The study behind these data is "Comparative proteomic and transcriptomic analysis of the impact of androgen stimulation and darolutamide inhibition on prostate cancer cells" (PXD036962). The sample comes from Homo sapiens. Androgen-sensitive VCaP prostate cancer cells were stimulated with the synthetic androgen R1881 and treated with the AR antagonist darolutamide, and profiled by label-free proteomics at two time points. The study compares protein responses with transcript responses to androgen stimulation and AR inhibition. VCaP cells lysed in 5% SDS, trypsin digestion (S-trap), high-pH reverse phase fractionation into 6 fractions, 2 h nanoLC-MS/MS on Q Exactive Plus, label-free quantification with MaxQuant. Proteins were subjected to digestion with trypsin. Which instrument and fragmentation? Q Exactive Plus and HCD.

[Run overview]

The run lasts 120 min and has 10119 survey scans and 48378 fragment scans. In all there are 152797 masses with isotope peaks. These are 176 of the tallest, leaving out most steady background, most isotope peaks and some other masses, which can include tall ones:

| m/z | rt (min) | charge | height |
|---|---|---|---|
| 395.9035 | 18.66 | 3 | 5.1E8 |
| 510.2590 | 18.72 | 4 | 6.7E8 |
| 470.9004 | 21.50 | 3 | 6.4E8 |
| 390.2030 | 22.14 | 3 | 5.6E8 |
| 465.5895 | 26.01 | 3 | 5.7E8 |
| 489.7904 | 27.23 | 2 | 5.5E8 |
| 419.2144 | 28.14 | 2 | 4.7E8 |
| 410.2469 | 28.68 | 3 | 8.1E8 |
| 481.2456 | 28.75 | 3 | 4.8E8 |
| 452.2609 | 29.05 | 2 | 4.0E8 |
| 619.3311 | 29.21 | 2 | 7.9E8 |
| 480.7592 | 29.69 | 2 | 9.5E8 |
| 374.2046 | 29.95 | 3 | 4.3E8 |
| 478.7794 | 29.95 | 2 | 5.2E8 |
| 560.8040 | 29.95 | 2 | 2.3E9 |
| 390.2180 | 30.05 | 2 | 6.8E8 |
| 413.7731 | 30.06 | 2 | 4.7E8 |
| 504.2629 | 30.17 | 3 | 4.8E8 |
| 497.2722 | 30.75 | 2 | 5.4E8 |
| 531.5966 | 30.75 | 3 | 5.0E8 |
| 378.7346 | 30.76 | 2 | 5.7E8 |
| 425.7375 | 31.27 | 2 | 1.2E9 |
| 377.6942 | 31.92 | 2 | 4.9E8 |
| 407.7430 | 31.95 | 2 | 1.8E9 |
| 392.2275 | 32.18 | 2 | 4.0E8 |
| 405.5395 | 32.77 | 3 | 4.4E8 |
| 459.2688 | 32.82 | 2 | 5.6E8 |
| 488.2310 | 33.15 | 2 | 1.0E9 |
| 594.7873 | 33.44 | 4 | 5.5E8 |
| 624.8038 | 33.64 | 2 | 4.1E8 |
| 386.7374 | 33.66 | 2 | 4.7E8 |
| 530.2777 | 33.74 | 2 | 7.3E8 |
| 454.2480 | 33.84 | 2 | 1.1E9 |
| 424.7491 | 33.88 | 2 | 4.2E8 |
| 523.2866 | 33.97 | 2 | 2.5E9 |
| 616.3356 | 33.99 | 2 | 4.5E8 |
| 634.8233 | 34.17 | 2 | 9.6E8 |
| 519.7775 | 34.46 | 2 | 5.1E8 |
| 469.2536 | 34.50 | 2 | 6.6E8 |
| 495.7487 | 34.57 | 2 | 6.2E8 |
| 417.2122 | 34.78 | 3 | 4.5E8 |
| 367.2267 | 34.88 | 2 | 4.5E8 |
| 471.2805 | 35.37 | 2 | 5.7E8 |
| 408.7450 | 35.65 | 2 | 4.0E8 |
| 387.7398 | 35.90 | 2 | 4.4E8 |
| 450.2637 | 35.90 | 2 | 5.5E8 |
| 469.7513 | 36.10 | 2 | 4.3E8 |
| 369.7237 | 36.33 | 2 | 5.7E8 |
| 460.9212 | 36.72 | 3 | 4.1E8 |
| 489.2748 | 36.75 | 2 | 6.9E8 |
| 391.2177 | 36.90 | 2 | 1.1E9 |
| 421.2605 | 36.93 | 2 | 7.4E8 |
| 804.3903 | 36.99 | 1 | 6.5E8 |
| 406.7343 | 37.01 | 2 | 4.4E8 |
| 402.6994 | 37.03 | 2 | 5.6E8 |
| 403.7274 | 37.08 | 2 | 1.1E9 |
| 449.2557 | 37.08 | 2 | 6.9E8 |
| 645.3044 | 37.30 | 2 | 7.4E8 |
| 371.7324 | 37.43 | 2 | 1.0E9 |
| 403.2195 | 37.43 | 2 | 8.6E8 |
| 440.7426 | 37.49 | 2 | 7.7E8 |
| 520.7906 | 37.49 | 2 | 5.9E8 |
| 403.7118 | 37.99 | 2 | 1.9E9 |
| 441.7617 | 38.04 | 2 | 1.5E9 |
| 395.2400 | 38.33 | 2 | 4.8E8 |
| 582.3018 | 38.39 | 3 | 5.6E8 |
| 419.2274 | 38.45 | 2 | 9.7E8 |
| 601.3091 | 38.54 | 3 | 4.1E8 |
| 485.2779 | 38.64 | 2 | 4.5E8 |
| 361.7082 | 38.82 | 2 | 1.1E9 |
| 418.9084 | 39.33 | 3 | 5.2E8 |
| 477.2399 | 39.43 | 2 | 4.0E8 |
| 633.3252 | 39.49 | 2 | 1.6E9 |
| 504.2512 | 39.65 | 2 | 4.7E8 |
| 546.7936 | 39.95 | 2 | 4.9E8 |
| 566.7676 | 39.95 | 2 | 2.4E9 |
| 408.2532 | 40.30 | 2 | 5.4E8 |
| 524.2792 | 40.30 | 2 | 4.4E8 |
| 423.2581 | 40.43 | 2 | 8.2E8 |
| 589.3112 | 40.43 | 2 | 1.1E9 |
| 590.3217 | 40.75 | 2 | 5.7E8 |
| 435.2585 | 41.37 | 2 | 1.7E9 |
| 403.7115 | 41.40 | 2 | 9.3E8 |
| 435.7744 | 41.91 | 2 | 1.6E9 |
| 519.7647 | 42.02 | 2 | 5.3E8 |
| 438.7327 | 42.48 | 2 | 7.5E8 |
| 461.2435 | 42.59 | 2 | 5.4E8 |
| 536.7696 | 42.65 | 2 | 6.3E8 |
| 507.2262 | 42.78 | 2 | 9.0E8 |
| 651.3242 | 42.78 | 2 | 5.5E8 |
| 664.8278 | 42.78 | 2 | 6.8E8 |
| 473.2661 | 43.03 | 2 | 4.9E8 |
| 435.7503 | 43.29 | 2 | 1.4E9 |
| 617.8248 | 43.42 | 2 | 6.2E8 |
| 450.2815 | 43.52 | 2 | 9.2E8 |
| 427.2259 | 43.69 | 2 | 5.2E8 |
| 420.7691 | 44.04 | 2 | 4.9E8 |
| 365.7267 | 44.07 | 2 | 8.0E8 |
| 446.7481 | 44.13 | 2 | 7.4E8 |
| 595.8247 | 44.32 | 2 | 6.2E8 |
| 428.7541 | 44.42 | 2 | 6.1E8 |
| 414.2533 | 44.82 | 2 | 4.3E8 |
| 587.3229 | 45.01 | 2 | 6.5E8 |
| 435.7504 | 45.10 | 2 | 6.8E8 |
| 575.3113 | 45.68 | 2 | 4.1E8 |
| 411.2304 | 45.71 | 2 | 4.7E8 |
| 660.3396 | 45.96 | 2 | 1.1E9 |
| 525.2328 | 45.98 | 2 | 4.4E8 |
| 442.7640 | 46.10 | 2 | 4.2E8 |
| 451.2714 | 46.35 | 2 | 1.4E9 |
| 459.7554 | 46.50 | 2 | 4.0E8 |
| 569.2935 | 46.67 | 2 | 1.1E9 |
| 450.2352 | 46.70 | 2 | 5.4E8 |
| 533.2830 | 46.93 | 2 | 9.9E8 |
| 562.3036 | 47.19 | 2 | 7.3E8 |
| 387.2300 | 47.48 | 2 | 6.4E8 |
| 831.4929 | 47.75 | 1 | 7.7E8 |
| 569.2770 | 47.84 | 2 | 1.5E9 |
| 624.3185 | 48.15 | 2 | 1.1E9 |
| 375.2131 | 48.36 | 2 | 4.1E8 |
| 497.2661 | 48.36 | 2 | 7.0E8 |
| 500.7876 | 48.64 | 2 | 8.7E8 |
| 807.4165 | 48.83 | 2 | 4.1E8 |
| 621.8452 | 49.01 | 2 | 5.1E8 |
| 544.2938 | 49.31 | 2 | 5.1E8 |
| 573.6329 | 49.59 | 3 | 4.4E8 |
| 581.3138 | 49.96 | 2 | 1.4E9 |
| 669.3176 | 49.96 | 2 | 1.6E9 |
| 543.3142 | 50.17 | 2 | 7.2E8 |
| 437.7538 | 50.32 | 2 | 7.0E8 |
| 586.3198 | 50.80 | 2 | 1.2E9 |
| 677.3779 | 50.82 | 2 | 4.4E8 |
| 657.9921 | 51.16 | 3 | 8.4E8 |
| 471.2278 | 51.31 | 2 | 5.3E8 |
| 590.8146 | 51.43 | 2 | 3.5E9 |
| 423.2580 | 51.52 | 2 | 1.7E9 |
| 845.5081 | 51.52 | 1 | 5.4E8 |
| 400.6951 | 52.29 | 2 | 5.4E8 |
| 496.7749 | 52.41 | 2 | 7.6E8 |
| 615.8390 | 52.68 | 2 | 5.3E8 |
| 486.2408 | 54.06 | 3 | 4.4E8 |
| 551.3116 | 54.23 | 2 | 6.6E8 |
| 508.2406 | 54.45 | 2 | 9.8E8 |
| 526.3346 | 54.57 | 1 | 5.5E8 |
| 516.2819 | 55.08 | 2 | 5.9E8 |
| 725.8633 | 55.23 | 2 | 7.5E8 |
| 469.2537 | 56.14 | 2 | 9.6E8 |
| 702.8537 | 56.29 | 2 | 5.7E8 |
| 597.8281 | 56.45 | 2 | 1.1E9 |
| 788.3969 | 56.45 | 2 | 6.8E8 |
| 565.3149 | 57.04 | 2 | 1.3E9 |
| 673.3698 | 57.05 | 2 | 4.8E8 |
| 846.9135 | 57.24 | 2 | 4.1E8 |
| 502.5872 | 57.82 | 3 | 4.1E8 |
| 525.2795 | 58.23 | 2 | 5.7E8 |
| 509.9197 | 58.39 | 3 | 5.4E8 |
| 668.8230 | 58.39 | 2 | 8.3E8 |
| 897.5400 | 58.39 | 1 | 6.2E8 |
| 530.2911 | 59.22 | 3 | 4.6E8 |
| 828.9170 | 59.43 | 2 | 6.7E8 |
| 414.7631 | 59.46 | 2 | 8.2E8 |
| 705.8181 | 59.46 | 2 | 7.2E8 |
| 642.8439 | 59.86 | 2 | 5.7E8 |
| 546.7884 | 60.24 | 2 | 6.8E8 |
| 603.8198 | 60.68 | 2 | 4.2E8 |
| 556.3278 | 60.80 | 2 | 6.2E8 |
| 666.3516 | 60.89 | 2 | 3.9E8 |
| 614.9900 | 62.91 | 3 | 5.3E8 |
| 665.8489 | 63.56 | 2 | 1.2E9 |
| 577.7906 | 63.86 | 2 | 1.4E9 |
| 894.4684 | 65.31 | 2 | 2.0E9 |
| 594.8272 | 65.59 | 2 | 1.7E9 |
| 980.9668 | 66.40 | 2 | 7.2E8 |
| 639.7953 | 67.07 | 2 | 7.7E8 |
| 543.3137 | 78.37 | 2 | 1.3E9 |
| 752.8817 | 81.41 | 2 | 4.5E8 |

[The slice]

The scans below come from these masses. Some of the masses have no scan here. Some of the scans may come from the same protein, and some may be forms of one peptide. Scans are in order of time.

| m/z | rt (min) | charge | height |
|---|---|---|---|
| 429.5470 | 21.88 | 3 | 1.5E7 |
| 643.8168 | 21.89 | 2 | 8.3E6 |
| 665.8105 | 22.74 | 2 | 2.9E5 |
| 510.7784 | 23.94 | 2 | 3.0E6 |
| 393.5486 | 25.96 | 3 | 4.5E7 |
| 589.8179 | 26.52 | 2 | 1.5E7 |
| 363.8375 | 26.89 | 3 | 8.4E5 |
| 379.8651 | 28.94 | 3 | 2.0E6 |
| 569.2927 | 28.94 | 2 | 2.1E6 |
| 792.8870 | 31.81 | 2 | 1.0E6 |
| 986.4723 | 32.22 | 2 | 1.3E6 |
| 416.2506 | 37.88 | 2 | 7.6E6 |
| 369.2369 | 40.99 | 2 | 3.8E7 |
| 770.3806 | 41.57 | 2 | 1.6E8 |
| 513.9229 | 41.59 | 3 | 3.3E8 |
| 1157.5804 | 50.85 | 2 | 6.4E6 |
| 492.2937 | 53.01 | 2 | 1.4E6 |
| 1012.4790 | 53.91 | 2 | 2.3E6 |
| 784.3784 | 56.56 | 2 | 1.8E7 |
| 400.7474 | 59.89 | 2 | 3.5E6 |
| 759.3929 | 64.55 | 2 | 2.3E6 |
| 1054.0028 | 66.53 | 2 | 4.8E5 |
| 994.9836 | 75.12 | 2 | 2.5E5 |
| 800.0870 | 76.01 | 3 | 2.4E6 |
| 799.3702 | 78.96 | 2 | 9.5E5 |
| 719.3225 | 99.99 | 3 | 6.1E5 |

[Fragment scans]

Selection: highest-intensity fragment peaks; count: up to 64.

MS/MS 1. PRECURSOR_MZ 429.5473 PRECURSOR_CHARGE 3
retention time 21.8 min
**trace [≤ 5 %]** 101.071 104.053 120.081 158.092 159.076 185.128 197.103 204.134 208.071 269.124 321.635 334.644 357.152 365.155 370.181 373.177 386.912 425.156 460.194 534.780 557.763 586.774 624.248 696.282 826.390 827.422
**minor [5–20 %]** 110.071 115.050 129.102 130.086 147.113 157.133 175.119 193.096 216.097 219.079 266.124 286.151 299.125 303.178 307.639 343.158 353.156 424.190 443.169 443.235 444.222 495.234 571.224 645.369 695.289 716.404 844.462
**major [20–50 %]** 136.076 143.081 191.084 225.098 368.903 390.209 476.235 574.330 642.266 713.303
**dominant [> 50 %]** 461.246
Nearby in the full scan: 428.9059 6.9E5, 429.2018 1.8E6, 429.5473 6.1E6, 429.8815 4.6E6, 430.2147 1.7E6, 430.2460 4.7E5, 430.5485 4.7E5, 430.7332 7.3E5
Ions assigned: y1 +R (175.12), y2 +Q (303.18), y3 +S (390.21), y4 +A (461.25), y5 +I (574.33), y6 +A (645.37), y7 +A (716.40), y8 +Q (844.46), y10(2+) +SH (534.78), b2 +SM (219.08), b4 +SH (443.17), b5 +Q (571.22), b6 +A (642.27), b6(2+) (321.64), b7 +A (713.30), b7(2+) (357.15), b8 +I (826.39), y1-NH3 (158.09), y2-NH3 (286.15), y4-H2O (443.24), y4-NH3 (444.22), b4-H2O (425.16), b7-H2O (695.29), b7-NH3 (696.28), a2 (191.08), int AA (143.08), int AI-CO (157.13), int AS (159.08), int AI (185.13), int SH-CO (197.10), int SQ (216.10), int SH (225.10), int HQ (266.12), int SHQ (353.16), int SHQA (424.19), imm. Q (101.07), imm. M (104.05), imm. H (110.07)
Likeliest peptide: SMSHQAAIASQR (99%)

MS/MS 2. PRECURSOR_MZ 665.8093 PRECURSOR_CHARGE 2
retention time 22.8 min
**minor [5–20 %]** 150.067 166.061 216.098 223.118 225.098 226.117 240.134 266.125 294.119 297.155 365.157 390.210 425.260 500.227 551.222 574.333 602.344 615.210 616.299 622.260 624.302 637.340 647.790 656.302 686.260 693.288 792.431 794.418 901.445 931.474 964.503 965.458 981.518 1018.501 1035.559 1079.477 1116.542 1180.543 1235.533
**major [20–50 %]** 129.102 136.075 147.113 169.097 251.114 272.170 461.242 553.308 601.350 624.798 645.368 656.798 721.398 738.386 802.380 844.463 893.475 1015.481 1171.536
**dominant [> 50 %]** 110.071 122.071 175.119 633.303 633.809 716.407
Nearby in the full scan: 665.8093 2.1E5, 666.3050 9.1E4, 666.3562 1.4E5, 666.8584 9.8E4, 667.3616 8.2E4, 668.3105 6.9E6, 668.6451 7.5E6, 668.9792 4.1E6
Relative to scan 1, the neutral mass is about 43.98 Da heavier. Shared peaks include that scan's y1, y3, y4, y5, y6, y7 and y8. Shifted by that mass: scan 1's b5 to 615.21, b6 to 686.26.
Ions assigned: y1 +R (175.12), y3 +SQ (390.21), y4 +A (461.24), y5 +I (574.33), y6 +A (645.37), y7 +A (716.41), y8 +Q (844.46), y9 +H (981.52), b5 (615.21), b6 +A (686.26), y9-NH3 (964.50), b5-CH4SO (551.22), b6-CH4SO (622.26), prec-CH4SO(2+) (633.81), prec-H2O(2+) (656.80), imm. H (110.07)
Likeliest peptide: [Formyl]-SM[Oxidation]SHQAAIASQR (55%); else SM[Oxidation]S[Formyl]HQAAIASQR (20%); else S[Formyl]M[Oxidation]SHQAAIASQR (10%)

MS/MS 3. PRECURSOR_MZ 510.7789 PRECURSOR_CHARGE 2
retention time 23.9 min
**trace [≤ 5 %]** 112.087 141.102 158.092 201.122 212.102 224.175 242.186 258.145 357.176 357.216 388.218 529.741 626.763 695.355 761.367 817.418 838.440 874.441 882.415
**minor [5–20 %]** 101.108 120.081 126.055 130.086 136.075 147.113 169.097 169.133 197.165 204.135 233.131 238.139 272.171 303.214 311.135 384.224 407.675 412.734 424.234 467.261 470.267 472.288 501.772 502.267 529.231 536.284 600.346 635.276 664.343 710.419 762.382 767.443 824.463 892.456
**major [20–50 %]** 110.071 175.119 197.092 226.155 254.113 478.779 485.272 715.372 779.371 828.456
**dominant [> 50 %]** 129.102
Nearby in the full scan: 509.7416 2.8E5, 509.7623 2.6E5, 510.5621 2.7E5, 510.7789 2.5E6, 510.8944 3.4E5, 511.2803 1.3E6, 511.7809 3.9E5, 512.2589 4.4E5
Ions assigned: y1 +R (175.12), y4 +TIM[Oxidation] (536.28), y5 +Q (664.34), y6 +D (779.37), y7 +L (892.46), b2 +KL (242.19), b3 +D (357.22), b4 +Q (485.27), y1-NH3 (158.09), y4-CH4SO (472.29), y5-CH4SO (600.35), y6-CH4SO (715.37), y6-H2O (761.37), y7-CH4SO (828.46), y7-H2O (874.44), b2-H2O (224.18), b4-H2O (467.26), a1 (101.11), prec-CH4SO(2+) (478.78), prec-H2O(2+) (501.77), prec-NH3(2+) (502.27), int LDQ (357.18), imm. R-NH3 (112.09)
Likeliest peptide: KLDQTIM[Oxidation]R (99%)

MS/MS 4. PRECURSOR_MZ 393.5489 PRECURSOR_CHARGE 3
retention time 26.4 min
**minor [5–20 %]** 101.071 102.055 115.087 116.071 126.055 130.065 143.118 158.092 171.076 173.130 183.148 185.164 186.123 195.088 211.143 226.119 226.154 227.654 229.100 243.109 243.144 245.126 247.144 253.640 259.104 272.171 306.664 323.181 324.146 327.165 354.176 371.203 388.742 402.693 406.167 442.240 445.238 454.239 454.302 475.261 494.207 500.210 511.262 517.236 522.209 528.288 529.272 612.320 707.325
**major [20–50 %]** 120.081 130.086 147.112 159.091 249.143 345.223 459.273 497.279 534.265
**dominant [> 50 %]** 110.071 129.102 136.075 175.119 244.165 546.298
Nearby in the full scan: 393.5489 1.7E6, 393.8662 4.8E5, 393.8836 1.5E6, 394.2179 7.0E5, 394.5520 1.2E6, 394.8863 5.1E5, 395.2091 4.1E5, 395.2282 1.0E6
Ions assigned: y1 +R (175.12), y3 +GL (345.22), y5 +SN (546.30), b2 +KN (243.14), b3 +Q (371.20), b4 +Y (534.27), y1-NH3 (158.09), y4-NH3 (442.24), y5-H2O (528.29), y5-NH3 (529.27), b2-NH3 (226.12), b3-NH3 (354.18), b4-NH3 (517.24), int SNG (259.10), imm. Q (101.07), imm. Y (136.08)
Likeliest peptide: KNQYVSNGLR (99%)

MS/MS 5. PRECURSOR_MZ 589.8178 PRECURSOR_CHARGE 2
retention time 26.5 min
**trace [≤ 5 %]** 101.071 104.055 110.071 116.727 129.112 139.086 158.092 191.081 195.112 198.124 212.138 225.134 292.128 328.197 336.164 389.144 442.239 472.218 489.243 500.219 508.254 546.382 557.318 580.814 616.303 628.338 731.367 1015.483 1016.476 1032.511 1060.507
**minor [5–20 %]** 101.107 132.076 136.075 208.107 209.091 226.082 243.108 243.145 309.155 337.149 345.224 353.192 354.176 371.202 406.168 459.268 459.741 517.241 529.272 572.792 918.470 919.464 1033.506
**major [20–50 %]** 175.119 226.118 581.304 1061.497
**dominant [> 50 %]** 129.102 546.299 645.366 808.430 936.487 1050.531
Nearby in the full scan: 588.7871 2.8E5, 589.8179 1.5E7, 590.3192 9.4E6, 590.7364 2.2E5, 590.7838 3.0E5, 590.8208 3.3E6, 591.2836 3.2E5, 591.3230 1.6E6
Same neutral mass as scan 4, at another charge and at about the same time. Shared peaks include scan 4's b2, b3, y1, y3 and y5.
Ions assigned: y1 +R (175.12), y3 +GL (345.22), y4 +N (459.27), y5 +S (546.30), y6 +V (645.37), y7 +Y (808.43), y8 +Q (936.49), y9 +N (1050.53), b2 +KN (243.15), b3 +Q (371.20), y1-NH3 (158.09), y3-NH3 (328.20), y4-NH3 (442.24), y5-NH3 (529.27), y6-NH3 (628.34), y8-H2O (918.47), y8-NH3 (919.46), y8-H2O(2+) (459.74), y9-H2O (1032.51), y9-NH3 (1033.51), b2-H2O (225.13), b2-NH3 (226.12), b3-H2O (353.19), b3-NH3 (354.18), b4-NH3 (517.24), b5-NH3 (616.30), a1 (101.11), prec-H2O(2+) (580.81), prec-NH3(2+) (581.30), int NQ (243.11), int QY (292.13), imm. Q (101.07), imm. R (129.11), imm. Y (136.08)
Likeliest peptide: KNQYVSNGLR (99%)

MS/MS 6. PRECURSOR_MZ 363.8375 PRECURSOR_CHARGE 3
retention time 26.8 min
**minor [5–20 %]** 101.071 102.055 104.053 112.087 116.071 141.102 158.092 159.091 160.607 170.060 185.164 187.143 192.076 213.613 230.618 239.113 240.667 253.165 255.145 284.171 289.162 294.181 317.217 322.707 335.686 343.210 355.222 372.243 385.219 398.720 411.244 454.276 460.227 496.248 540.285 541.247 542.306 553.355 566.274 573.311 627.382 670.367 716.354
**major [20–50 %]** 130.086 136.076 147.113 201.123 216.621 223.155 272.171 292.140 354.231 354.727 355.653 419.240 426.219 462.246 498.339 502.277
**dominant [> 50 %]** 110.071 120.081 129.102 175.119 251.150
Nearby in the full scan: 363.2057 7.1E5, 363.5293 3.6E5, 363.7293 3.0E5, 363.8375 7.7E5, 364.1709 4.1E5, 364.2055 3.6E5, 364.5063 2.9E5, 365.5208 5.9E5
Ions assigned: y1 +R (175.12), y2 +P (272.17), y3 +F (419.24), y4 +M[Oxidation] (566.27), y1-NH3 (158.09), y2-NH3 (255.15), y4-CH4SO (502.28), y5-CH4SO (573.31), y6-CH4SO (670.37), b3-CH4SO (292.14), b5-CH4SO (460.23), imm. M (104.05), imm. H (110.07), imm. R-NH3 (112.09), imm. F (120.08)
Likeliest peptide: M[Oxidation]AHPAM[Oxidation]FPR (95%)

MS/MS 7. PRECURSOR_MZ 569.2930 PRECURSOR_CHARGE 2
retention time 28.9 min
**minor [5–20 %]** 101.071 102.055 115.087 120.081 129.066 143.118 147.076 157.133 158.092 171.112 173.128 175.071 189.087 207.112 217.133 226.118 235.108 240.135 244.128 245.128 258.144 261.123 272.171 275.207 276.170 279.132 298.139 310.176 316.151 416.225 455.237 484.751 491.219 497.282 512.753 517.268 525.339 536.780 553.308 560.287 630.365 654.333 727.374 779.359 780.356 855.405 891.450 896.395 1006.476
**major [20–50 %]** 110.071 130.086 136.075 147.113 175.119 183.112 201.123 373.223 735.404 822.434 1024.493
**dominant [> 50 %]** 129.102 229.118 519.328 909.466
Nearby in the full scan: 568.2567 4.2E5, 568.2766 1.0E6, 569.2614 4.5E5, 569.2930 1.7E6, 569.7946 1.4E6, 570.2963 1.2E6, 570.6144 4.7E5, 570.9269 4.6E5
Ions assigned: y1 +K (147.11), y2 +K (275.21), y4 +PF (519.33), y6 +SE (735.40), y7 +S (822.43), y8 +S (909.47), y8(2+) (455.24), y9 +D (1024.49), y9(2+) (512.75), b2 +LD (229.12), b3 +S (316.15), y1-H2O (129.10), y1-NH3 (130.09), y5-H2O (630.37), y8-H2O (891.45), y9-H2O (1006.48), b3-H2O (298.14), a2 (201.12), prec-H2O(2+) (560.29), int SS-CO (147.08), int SS (175.07), int PF-CO (217.13), int PF (245.13), int FK (276.17), int PFK (373.22), imm. E (102.06), imm. F (120.08)
Likeliest peptide: LDSSSEPFKK (99%)

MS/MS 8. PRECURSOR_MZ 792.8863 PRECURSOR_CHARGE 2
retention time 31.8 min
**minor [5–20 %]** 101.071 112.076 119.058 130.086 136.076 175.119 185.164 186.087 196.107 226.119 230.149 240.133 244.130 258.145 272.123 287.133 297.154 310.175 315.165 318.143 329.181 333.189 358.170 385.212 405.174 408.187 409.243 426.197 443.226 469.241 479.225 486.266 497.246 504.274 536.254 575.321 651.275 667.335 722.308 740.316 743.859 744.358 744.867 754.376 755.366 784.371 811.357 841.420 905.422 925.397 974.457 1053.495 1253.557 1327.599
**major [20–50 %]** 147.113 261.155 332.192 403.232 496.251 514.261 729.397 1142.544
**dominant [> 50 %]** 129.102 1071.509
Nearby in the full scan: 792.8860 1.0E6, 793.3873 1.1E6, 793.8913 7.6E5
Ions assigned: y1 +K (147.11), y2 +N (261.16), y3 +A (332.19), y4 +A (403.23), y5 +T (504.27), y6 +Y (667.34), y7 +S (754.38), y9 +GY (974.46), y10 +P (1071.51), y10(2+) (536.25), y11 +A (1142.54), b2 +[Formyl]-KT (258.15), b3 +G (315.17), b4 +Q (443.23), b5 +A (514.26), b12 (1253.56), y1-NH3 (130.09), y2-NH3 (244.13), y5-H2O (486.27), y9-NH3(2+) (479.23), y10-H2O (1053.50), b2-H2O (240.13), b3-H2O (297.15), b4-NH3 (426.20), b5-H2O (496.25), a1 (129.10), a2 (230.15), prec-NH3(2+) (784.37), int GQ (186.09), int APG (226.12), int TGQ (287.13), int PGY (318.14), int TGQA (358.17), int PGYS (405.17), imm. Q (101.07), imm. Y (136.08)
Likeliest peptide: [Formyl]-KTGQAPGYSYTAANK (65%); else K[Formyl]TGQAPGYSYTAANK (20%)

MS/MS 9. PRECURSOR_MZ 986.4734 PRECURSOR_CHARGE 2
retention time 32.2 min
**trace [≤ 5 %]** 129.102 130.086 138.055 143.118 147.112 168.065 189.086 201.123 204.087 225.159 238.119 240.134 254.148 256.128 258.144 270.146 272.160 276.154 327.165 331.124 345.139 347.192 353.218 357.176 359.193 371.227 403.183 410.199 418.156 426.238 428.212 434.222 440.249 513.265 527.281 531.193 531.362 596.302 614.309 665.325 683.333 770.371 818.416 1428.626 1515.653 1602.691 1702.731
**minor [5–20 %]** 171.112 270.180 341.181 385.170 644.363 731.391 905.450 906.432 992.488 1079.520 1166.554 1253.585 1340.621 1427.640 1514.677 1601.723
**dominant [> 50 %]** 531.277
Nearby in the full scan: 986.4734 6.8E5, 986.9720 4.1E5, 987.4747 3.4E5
Ions assigned: y1 +K (147.11), y2 +E (276.15), y3 +A (347.19), y4 +S (434.22), y5 +P (531.28), y6 +I (644.36), y7 +S (731.39), y8 +S (818.42), y9 +S (905.45), y10 +S (992.49), y11 +S (1079.52), y12 +S (1166.55), y13 +S (1253.59), y14 +S (1340.62), y15 +S (1427.64), y16 +S (1514.68), y17 +S (1601.72), b2 +VA (171.11), b3 +V (270.18), b4 +T (371.23), y1-H2O (129.10), y1-NH3 (130.09), y2-H2O (258.14), y5-H2O (513.27), b4-H2O (353.22), b5-H2O (440.25), b6-H2O (527.28), b7-H2O (614.31), a2 (143.12), int TS (189.09), int VT (201.12), int PSA-H2O (238.12), int AVT-H2O (254.15), int PSA (256.13), int AVT (272.16), int AVTS (359.19), int PSAE (385.17)
Likeliest peptide: VAVTSSSSSSSSSSSIPSAEK (99%)

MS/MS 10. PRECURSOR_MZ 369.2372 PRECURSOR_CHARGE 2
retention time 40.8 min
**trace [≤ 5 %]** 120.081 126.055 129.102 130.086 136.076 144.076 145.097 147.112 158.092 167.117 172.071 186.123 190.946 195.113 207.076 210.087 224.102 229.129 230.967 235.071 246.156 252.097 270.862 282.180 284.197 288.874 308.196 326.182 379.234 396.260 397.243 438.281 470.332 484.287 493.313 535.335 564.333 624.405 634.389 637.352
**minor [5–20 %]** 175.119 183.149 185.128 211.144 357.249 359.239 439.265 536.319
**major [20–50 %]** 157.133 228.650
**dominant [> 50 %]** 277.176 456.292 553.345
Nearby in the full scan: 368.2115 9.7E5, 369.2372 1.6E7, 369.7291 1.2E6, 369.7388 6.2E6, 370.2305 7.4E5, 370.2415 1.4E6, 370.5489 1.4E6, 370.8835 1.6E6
Ions assigned: y1 +R (175.12), y2 +A (246.16), y3 +I (359.24), y4 +P (456.29), y4(2+) (228.65), y5 +P (553.35), y5(2+) (277.18), b2 +AL (185.13), b3 +P (282.18), b4 +P (379.23), y1-NH3 (158.09), y2-NH3 (229.13), y4-H2O (438.28), y4-NH3 (439.27), y5-NH3 (536.32), b2-H2O (167.12), a2 (157.13), int LP-CO (183.15), int PP (195.11), int LP (211.14), int LPP (308.20)
Likeliest peptide: ALPPIAR (99%)

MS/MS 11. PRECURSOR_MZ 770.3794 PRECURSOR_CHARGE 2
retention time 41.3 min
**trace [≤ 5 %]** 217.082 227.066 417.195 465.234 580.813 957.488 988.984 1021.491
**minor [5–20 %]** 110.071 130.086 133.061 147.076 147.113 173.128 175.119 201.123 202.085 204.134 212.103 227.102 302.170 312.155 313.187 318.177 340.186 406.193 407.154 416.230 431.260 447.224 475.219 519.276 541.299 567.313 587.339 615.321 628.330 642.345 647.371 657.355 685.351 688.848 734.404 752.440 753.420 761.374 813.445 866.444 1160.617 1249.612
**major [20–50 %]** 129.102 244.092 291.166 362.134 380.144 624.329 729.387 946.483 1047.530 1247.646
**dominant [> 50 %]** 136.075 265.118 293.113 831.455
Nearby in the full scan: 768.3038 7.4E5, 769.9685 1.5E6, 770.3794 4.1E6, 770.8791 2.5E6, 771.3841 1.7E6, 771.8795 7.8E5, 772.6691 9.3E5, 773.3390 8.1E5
Ions assigned: y1 +K (147.11), y2 +G (204.13), y3 +S (291.17), y4 +D (406.19), y5 +L (519.28), y6 +K (647.37), y7 +S (734.40), y8 +P (831.46), y8(2+) (416.23), y9 +D (946.48), y10 +T (1047.53), y11 +L (1160.62), y11(2+) (580.81), y12 +S (1247.65), y12(2+) (624.33), y13(2+) +E (688.85), b2 +YE (293.11), b3 +S (380.14), b9 (1021.49), y1-H2O (129.10), y1-NH3 (130.09), y8-H2O (813.45), y9-NH3(2+) (465.23), y12-H2O(2+) (615.32), b3-H2O (362.13), b4-H2O (475.22), a2 (265.12), prec-H2O(2+) (761.37), int SL-CO (173.13), int SL (201.12), int ES (217.08), int SLT (302.17), int PSK (313.19), int SLTD (417.20), int PSKLD (541.30), int PSKLDS (628.33), imm. Y (136.08)
Likeliest peptide: YESLTDPSKLDSGK (99%)

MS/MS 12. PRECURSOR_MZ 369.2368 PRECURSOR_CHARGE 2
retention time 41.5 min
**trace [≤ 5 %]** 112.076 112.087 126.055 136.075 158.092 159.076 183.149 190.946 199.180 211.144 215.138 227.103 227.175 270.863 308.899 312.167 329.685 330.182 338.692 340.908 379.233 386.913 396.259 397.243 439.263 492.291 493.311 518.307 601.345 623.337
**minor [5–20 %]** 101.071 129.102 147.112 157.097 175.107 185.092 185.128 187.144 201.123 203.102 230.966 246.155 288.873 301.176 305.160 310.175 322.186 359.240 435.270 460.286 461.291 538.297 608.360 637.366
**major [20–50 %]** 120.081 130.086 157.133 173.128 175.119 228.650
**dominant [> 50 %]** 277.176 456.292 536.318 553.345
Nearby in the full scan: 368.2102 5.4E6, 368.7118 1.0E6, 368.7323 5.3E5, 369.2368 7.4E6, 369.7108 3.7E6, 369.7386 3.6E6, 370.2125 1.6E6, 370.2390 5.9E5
Same precursor as scan 10. Recurring here: scan 10's b4, y1, y2, y3, y4, y4(2+), y5 and y5(2+).
Ions assigned: y1 +R (175.12), y2 +A (246.16), y3 +I (359.24), y4 +P (456.29), y4(2+) (228.65), y5 +P (553.35), y5(2+) (277.18), b2 +AL (185.13), b4 +PP (379.23), y1-NH3 (158.09), y4-NH3 (439.26), y5-NH3 (536.32), a2 (157.13), int LP-CO (183.15), int LP (211.14), imm. R-NH3 (112.09)
Likeliest peptide: ALPPIAR (99%)

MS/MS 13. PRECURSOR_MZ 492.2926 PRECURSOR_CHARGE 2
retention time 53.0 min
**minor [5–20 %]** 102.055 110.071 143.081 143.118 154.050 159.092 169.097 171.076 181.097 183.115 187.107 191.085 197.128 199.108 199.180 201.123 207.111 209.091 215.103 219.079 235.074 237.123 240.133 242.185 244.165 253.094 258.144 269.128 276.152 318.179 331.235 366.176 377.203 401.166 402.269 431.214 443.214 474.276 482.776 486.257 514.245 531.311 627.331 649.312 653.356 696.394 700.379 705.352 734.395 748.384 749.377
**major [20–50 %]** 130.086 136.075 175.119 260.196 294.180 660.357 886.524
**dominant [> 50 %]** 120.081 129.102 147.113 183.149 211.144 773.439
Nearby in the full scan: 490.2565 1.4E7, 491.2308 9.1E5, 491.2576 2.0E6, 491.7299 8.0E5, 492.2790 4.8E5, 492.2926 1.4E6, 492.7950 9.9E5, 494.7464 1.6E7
Ions assigned: y1 +K (147.11), y2 +L (260.20), y3 +A (331.24), y4 +A (402.27), y5 +E (531.31), y6 +E (660.36), y7 +I (773.44), y8 +L (886.52), b2 +PL (211.14), b6 (653.36), y1-H2O (129.10), y1-NH3 (130.09), y2-H2O (242.19), a2 (183.15), int AA (143.08), int EEAA (401.17), int IEEA (443.21), imm. E (102.06)
Likeliest peptide: PLIEEAALK (99%)

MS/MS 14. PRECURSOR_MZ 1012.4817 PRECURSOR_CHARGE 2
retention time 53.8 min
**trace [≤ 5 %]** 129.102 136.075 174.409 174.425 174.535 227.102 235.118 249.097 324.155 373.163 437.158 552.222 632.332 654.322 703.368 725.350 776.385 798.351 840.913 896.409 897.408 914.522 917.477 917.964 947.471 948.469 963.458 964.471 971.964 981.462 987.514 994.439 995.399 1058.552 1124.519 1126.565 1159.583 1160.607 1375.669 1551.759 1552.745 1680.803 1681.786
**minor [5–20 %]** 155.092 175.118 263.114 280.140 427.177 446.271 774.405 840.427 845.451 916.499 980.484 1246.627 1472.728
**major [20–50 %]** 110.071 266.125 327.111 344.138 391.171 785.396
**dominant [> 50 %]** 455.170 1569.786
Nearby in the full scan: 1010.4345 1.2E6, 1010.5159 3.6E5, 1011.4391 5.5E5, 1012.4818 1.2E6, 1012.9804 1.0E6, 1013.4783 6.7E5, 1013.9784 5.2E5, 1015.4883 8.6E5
Ions assigned: y1 +R (175.12), y4 +ISA (446.27), y6 +AD (632.33), y7 +A (703.37), y8 +A (774.41), y9 +A (845.45), y10 +A (916.50), y11 +A (987.51), y12 +A (1058.55), y14 +ST (1246.63), y15 +E (1375.67), y16 +P (1472.73), y17 +P (1569.79), y17(2+) (785.40), y19(2+) +HQ (917.96), b2 +[Acetyl]-M[Oxidation]H (327.11), b3 +Q (455.17), b4 +P (552.22), y17-H2O (1551.76), y17-NH3 (1552.75), y17-H2O(2+) (776.39), y18-NH3 (1680.80), y18-H2O(2+) (840.43), y18-NH3(2+) (840.91), b2-CH4SO (263.11), b3-CH4SO (391.17), b3-H2O (437.16), a3 (427.18), prec-CH4SO(2+) (980.48), int PE (227.10), int HQ (266.13), int PPE (324.16), imm. H (110.07)
Likeliest peptide: [Acetyl]-M[Oxidation]HQPPESTAAAAAAADISAR (99%)

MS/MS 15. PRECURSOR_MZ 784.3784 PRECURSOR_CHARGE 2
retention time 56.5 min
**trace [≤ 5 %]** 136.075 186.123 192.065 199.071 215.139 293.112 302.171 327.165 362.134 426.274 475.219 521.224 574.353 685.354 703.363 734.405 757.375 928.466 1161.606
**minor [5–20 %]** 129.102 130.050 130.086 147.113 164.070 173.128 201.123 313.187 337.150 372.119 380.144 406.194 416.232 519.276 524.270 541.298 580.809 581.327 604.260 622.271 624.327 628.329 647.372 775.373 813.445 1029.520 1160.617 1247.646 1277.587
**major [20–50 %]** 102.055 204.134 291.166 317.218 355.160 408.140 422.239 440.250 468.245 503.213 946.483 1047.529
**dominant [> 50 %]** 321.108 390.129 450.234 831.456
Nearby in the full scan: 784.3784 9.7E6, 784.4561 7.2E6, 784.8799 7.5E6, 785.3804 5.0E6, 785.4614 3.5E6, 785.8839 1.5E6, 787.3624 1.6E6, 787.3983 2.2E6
Relative to scan 11, this peptide measures about 28.00 Da heavier. Recurring here: scan 11's y8, y8(2+), y9, y10, y11, y11(2+), y12 and y12(2+). Shifted by that mass: scan 11's b2 to 321.11, b3 to 408.14.
Ions assigned: y1 +K (147.11), y2 +G (204.13), y3 +S (291.17), y4 +D (406.19), y5 +L (519.28), y6 +K (647.37), y7 +S (734.41), y8 +P (831.46), y8(2+) (416.23), y9 +D (946.48), y10 +T (1047.53), y10(2+) (524.27), y11 +L (1160.62), y11(2+) (580.81), y12 +S (1247.65), y12(2+) (624.33), b1 +[Formyl]-Y (192.07), b2 +E (321.11), b3 +S (408.14), b4 +L (521.22), b5 +T (622.27), b11 (1277.59), y1-H2O (129.10), y1-NH3 (130.09), y2-H2O (186.12), y8-H2O (813.45), y9-H2O (928.47), y10-H2O (1029.52), b3-H2O (390.13), b4-H2O (503.21), b5-H2O (604.26), a1 (164.07), a2 (293.11), a3 (380.14), prec-H2O(2+) (775.37), int SL-CO (173.13), int SL (201.12), int LT (215.14), int SLT (302.17), int PSK (313.19), int PSKLD (541.30), int PSKLDS (628.33), imm. E (102.06), imm. Y (136.08)
Likeliest peptide: [Formyl]-YESLTDPSKLDSGK (90%)

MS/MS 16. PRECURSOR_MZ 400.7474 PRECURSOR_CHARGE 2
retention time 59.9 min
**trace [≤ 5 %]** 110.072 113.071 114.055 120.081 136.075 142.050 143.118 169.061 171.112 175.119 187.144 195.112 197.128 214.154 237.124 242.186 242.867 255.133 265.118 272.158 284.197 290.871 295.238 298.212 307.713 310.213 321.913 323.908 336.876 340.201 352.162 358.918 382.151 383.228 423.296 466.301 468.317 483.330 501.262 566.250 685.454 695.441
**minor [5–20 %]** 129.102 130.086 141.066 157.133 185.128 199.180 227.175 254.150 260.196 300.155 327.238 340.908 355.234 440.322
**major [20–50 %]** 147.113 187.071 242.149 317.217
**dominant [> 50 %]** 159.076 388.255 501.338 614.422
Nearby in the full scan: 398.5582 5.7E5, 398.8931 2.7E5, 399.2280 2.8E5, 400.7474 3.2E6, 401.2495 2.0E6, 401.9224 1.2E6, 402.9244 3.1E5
Ions assigned: y1 +K (147.11), y2 +L (260.20), y3 +G (317.22), y4 +A (388.26), y5 +L (501.34), y6 +L (614.42), y6(2+) (307.71), y7 +A (685.45), b2 +DA (187.07), b3 +L (300.16), y1-H2O (129.10), y1-NH3 (130.09), y2-H2O (242.19), b2-H2O (169.06), a2 (159.08), a3 (272.16), int GL-CO (143.12), int AL-CO (157.13), int GL (171.11), int AL (185.13), int LL-CO (199.18), int LL (227.18), int LAG (242.15), int ALL (298.21), int LLAG (355.23)
Likeliest peptide: DALLAGLK (99%)

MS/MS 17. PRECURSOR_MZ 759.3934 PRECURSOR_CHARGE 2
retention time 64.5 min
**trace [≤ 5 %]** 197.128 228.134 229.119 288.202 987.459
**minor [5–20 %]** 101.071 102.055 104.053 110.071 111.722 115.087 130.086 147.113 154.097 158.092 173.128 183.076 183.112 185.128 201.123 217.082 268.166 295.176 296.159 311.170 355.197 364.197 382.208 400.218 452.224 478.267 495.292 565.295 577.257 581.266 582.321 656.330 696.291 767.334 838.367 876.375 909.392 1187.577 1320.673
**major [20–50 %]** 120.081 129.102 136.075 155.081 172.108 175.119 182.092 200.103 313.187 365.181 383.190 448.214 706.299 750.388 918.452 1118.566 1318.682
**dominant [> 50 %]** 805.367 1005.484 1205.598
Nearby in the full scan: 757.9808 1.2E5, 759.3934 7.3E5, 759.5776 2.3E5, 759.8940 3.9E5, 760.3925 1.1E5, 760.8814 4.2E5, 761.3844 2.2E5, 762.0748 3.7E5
Ions assigned: y1 +R (175.12), y4 +GSE (448.21), y5 +E (577.26), y6 +E (706.30), y7 +V (805.37), y8 +L (918.45), y9 +S (1005.48), y10 +L (1118.57), y11 +S (1205.60), y12 +I (1318.68), b2 +QA (200.10), b3 +I (313.19), b4 +S (400.22), y1-NH3 (158.09), b2-H2O (182.09), b2-NH3 (183.08), b3-H2O (295.18), b3-NH3 (296.16), b4-H2O (382.21), b4-NH3 (383.19), b5-H2O (495.29), b6-H2O (582.32), a1 (101.07), a2 (172.11), prec-H2O(2+) (750.39), int IS-CO (173.13), int IS-H2O (183.11), int AI (185.13), int IS (201.12), int SE (217.08), int VE (229.12), imm. E (102.06)
Likeliest peptide: QAISLSLVEEGSER (99%)

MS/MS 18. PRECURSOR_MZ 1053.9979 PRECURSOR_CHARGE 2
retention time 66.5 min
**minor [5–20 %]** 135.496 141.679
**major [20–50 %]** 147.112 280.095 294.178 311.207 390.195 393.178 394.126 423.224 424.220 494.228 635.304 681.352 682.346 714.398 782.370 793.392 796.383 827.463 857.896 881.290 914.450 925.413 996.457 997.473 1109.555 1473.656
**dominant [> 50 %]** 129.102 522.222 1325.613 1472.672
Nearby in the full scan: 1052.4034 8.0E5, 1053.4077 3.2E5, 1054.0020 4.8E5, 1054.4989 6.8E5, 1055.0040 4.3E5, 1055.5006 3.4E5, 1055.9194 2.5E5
Ions assigned: y1 +K (147.11), y3 +NY (424.22), y5 +KE (681.35), y6 +D (796.38), y7 +E (925.41), y8 +A (996.46), y9 +L (1109.56), y11 +SE (1325.61), y12 +F (1472.67), y13(2+) +L (793.39), y14(2+) +E (857.90), y15(2+) +L (914.45), b2 +KC[Trioxidation] (280.10), b3 +L (393.18), b4 +E (522.22), b5 +L (635.30), b6 +F (782.37), y1-H2O (129.10), a4 (494.23), int C[Trioxidation]LE (394.13)
Likeliest peptide: KC[Trioxidation]LELFSELAEDKENYK (75%)

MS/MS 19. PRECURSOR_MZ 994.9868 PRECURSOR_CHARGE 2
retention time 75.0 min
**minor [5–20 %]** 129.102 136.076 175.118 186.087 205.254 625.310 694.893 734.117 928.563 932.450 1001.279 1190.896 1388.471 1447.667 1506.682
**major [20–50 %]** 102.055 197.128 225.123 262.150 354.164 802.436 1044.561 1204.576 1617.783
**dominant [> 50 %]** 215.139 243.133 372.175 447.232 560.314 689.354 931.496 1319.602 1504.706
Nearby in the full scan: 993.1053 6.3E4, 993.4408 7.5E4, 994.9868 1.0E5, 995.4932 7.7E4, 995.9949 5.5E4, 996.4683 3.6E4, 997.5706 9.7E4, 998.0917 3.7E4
Ions assigned: y1 +R (175.12), y2 +S (262.15), y4 +GQ (447.23), y5 +L (560.31), y6 +E (689.35), y7 +L (802.44), y8 +E (931.50), y9 +L (1044.56), y10 +C[Carbamidomethyl] (1204.58), y11 +D (1319.60), y12 +Q (1447.67), y13 +G (1504.71), y14 +I (1617.78), b2 +EL (243.13), b3 +E (372.18), b2-H2O (225.12), b3-H2O (354.16), a1 (102.06), a2 (215.14), int GQ (186.09)
Likeliest peptide: ELEIGQDC[Carbamidomethyl]LELELGQSR (99%)

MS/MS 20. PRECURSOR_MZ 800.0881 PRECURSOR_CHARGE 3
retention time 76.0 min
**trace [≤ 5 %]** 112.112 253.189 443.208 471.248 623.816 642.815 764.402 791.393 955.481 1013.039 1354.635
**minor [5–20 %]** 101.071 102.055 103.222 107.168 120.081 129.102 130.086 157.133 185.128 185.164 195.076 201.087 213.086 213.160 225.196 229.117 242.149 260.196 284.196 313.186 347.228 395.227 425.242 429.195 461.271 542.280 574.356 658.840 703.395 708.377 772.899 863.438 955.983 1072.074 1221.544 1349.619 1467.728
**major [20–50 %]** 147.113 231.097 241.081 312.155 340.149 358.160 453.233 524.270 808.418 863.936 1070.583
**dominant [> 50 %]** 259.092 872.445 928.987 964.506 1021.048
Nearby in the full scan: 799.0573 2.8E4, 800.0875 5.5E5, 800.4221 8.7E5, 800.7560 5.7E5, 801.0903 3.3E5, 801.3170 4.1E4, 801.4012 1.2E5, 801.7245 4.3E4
Ions assigned: y1 +K (147.11), y2 +L (260.20), y3 +S (347.23), y4 +N (461.27), y5 +L (574.36), y6 +E (703.40), y11(2+) (658.84), y12(2+) +V (708.38), y13(2+) +E (772.90), y14(2+) +A (808.42), y15(2+) +Q (872.45), y16(2+) +L (928.99), y17(2+) +A (964.51), y18(2+) +L (1021.05), y19(2+) +V (1070.58), b2 +EE (259.09), b3 +V (358.16), b4 +L (471.25), b5 +A (542.28), y1-H2O (129.10), y1-NH3 (130.09), y15-H2O(2+) (863.44), y15-NH3(2+) (863.94), b2-H2O (241.08), b3-H2O (340.15), b4-H2O (453.23), b5-H2O (524.27), a1 (102.06), a2 (231.10), int LA-CO (157.13), int LA (185.13), int VL-CO (185.16), int AE (201.09), int VL (213.16), int EV (229.12), int LQ (242.15), int VLA (284.20), int ALQ (313.19), imm. Q (101.07)
Likeliest peptide: EEVLALQAEVAQREEELNSLK (99%)

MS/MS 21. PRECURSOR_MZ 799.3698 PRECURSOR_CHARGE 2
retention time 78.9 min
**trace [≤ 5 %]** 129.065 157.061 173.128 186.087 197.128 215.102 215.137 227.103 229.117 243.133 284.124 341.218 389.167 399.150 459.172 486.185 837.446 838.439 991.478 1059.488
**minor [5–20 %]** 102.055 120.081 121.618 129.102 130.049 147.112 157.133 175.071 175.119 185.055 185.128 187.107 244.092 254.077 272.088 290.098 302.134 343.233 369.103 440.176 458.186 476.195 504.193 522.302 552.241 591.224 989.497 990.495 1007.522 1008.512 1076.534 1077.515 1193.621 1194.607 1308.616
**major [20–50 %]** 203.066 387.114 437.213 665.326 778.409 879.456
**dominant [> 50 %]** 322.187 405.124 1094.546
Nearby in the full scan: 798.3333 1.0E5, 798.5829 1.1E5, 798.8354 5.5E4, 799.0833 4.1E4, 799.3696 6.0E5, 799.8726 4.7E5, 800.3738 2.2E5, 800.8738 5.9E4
Ions assigned: y1 +R (175.12), y2 +F (322.19), y3 +D (437.21), y4 +D (552.24), y5 +L (665.33), y6 +L (778.41), y7 +T (879.46), y8 +Q (1007.52), y9 +S (1094.55), y10 +V (1193.62), b2 +DS (203.07), b3 +S (290.10), b4 +D (405.12), b5 +V (504.19), b6 +S (591.22), y8-H2O (989.50), y8-NH3 (990.50), y9-H2O (1076.53), y9-NH3 (1077.52), b2-H2O (185.06), b3-H2O (272.09), b4-H2O (387.11), b5-H2O (486.19), a2 (175.07), a5 (476.20), int VS (187.11), int TL-H2O (197.13), int DV (215.10), int TL (215.14), int LD (229.12), int SDV-H2O (284.12), int SDV (302.13), int SSDV (389.17), imm. F (120.08)
Likeliest peptide: DSSDVSQTLLDDFR (99%)

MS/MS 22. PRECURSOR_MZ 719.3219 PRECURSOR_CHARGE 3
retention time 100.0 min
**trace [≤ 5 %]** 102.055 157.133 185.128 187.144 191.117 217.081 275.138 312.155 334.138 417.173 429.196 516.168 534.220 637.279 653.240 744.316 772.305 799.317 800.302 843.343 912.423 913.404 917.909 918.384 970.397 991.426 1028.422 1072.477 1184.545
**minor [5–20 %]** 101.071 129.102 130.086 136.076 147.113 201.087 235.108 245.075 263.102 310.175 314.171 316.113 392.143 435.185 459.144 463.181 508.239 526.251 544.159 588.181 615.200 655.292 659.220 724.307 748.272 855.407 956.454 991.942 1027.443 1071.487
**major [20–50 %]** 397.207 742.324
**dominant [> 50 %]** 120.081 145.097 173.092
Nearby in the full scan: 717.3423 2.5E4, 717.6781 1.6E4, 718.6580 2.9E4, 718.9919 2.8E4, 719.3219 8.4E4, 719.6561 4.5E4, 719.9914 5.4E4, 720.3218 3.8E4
Ions assigned: nothing assigned
Likeliest peptide: no confident match

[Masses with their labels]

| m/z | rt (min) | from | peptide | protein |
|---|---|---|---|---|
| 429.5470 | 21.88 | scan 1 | SMSHQAAIASQR | VPS26B |
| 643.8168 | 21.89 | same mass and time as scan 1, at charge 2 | SMSHQAAIASQR | VPS26B |
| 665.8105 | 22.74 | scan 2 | [Formyl]-SM[Oxidation]SHQAAIASQR (site uncertain) | VPS26B |
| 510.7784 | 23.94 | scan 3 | KLDQTIM[Oxidation]R | SMARCD1 (or a close relative) |
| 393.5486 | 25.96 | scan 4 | KNQYVSNGLR | SPON2 |
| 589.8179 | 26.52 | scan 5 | KNQYVSNGLR | SPON2 |
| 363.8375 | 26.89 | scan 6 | M[Oxidation]AHPAM[Oxidation]FPR | TSC22D1 |
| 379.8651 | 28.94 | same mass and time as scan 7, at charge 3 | LDSSSEPFKK | TSC22D1 |
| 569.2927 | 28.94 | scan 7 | LDSSSEPFKK | TSC22D1 |
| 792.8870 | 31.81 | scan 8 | [Formyl]-KTGQAPGYSYTAANK (site uncertain) | CYCS |
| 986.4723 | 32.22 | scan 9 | VAVTSSSSSSSSSSSIPSAEK | MPRIP |
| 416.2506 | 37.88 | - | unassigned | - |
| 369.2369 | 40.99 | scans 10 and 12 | ALPPIAR | SPON2 |
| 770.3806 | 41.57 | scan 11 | YESLTDPSKLDSGK | HSP90AB1 (or a close relative) |
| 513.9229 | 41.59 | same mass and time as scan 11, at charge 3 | YESLTDPSKLDSGK | HSP90AB1 (or a close relative) |
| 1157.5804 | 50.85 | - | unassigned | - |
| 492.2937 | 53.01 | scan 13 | PLIEEAALK | WDFY3 |
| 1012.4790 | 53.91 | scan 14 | [Acetyl]-M[Oxidation]HQPPESTAAAAAAADISAR | TSC22D1 |
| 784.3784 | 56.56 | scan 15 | [Formyl]-YESLTDPSKLDSGK | HSP90AB1 (or a close relative) |
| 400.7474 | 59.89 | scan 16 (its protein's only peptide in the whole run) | DALLAGLK | ARID2 (rests on one peptide) |
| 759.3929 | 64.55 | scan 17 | QAISLSLVEEGSER | TJAP1 |
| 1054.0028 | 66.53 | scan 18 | KC[Trioxidation]LELFSELAEDKENYK (uncertain) | HSP90AB1, if the peptide is right |
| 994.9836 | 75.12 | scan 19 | ELEIGQDC[Carbamidomethyl]LELELGQSR | TJAP1 |
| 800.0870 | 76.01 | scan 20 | EEVLALQAEVAQREEELNSLK | MOCS3 |
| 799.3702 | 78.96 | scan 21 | DSSDVSQTLLDDFR | WDFY3 |
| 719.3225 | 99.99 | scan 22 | unassigned | - |

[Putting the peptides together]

- Scans 4, 5, 10 and 12: 2 peptides of Spondin-2 (SPON2, Q9BUD6). These scans cover residues 86-95 and 232-238 of its 331 residues.
- Scans 6, 7 and 14: 3 peptides of TSC22 domain family protein 1 (TSC22D1, Q15714). These scans cover residues 1-20, 22-30 and 412-421 of its 1073 residues.
- Scans 13 and 21: 2 peptides of WD repeat and FYVE domain-containing protein 3 (WDFY3, Q8IZQ1). These scans cover residues 292-305 and 2238-2246 of its 3526 residues.
- Scans 17 and 19: 2 peptides of Tight junction-associated protein 1 (TJAP1, Q5JTD0). These scans cover residues 69-85 and 356-369 of its 557 residues.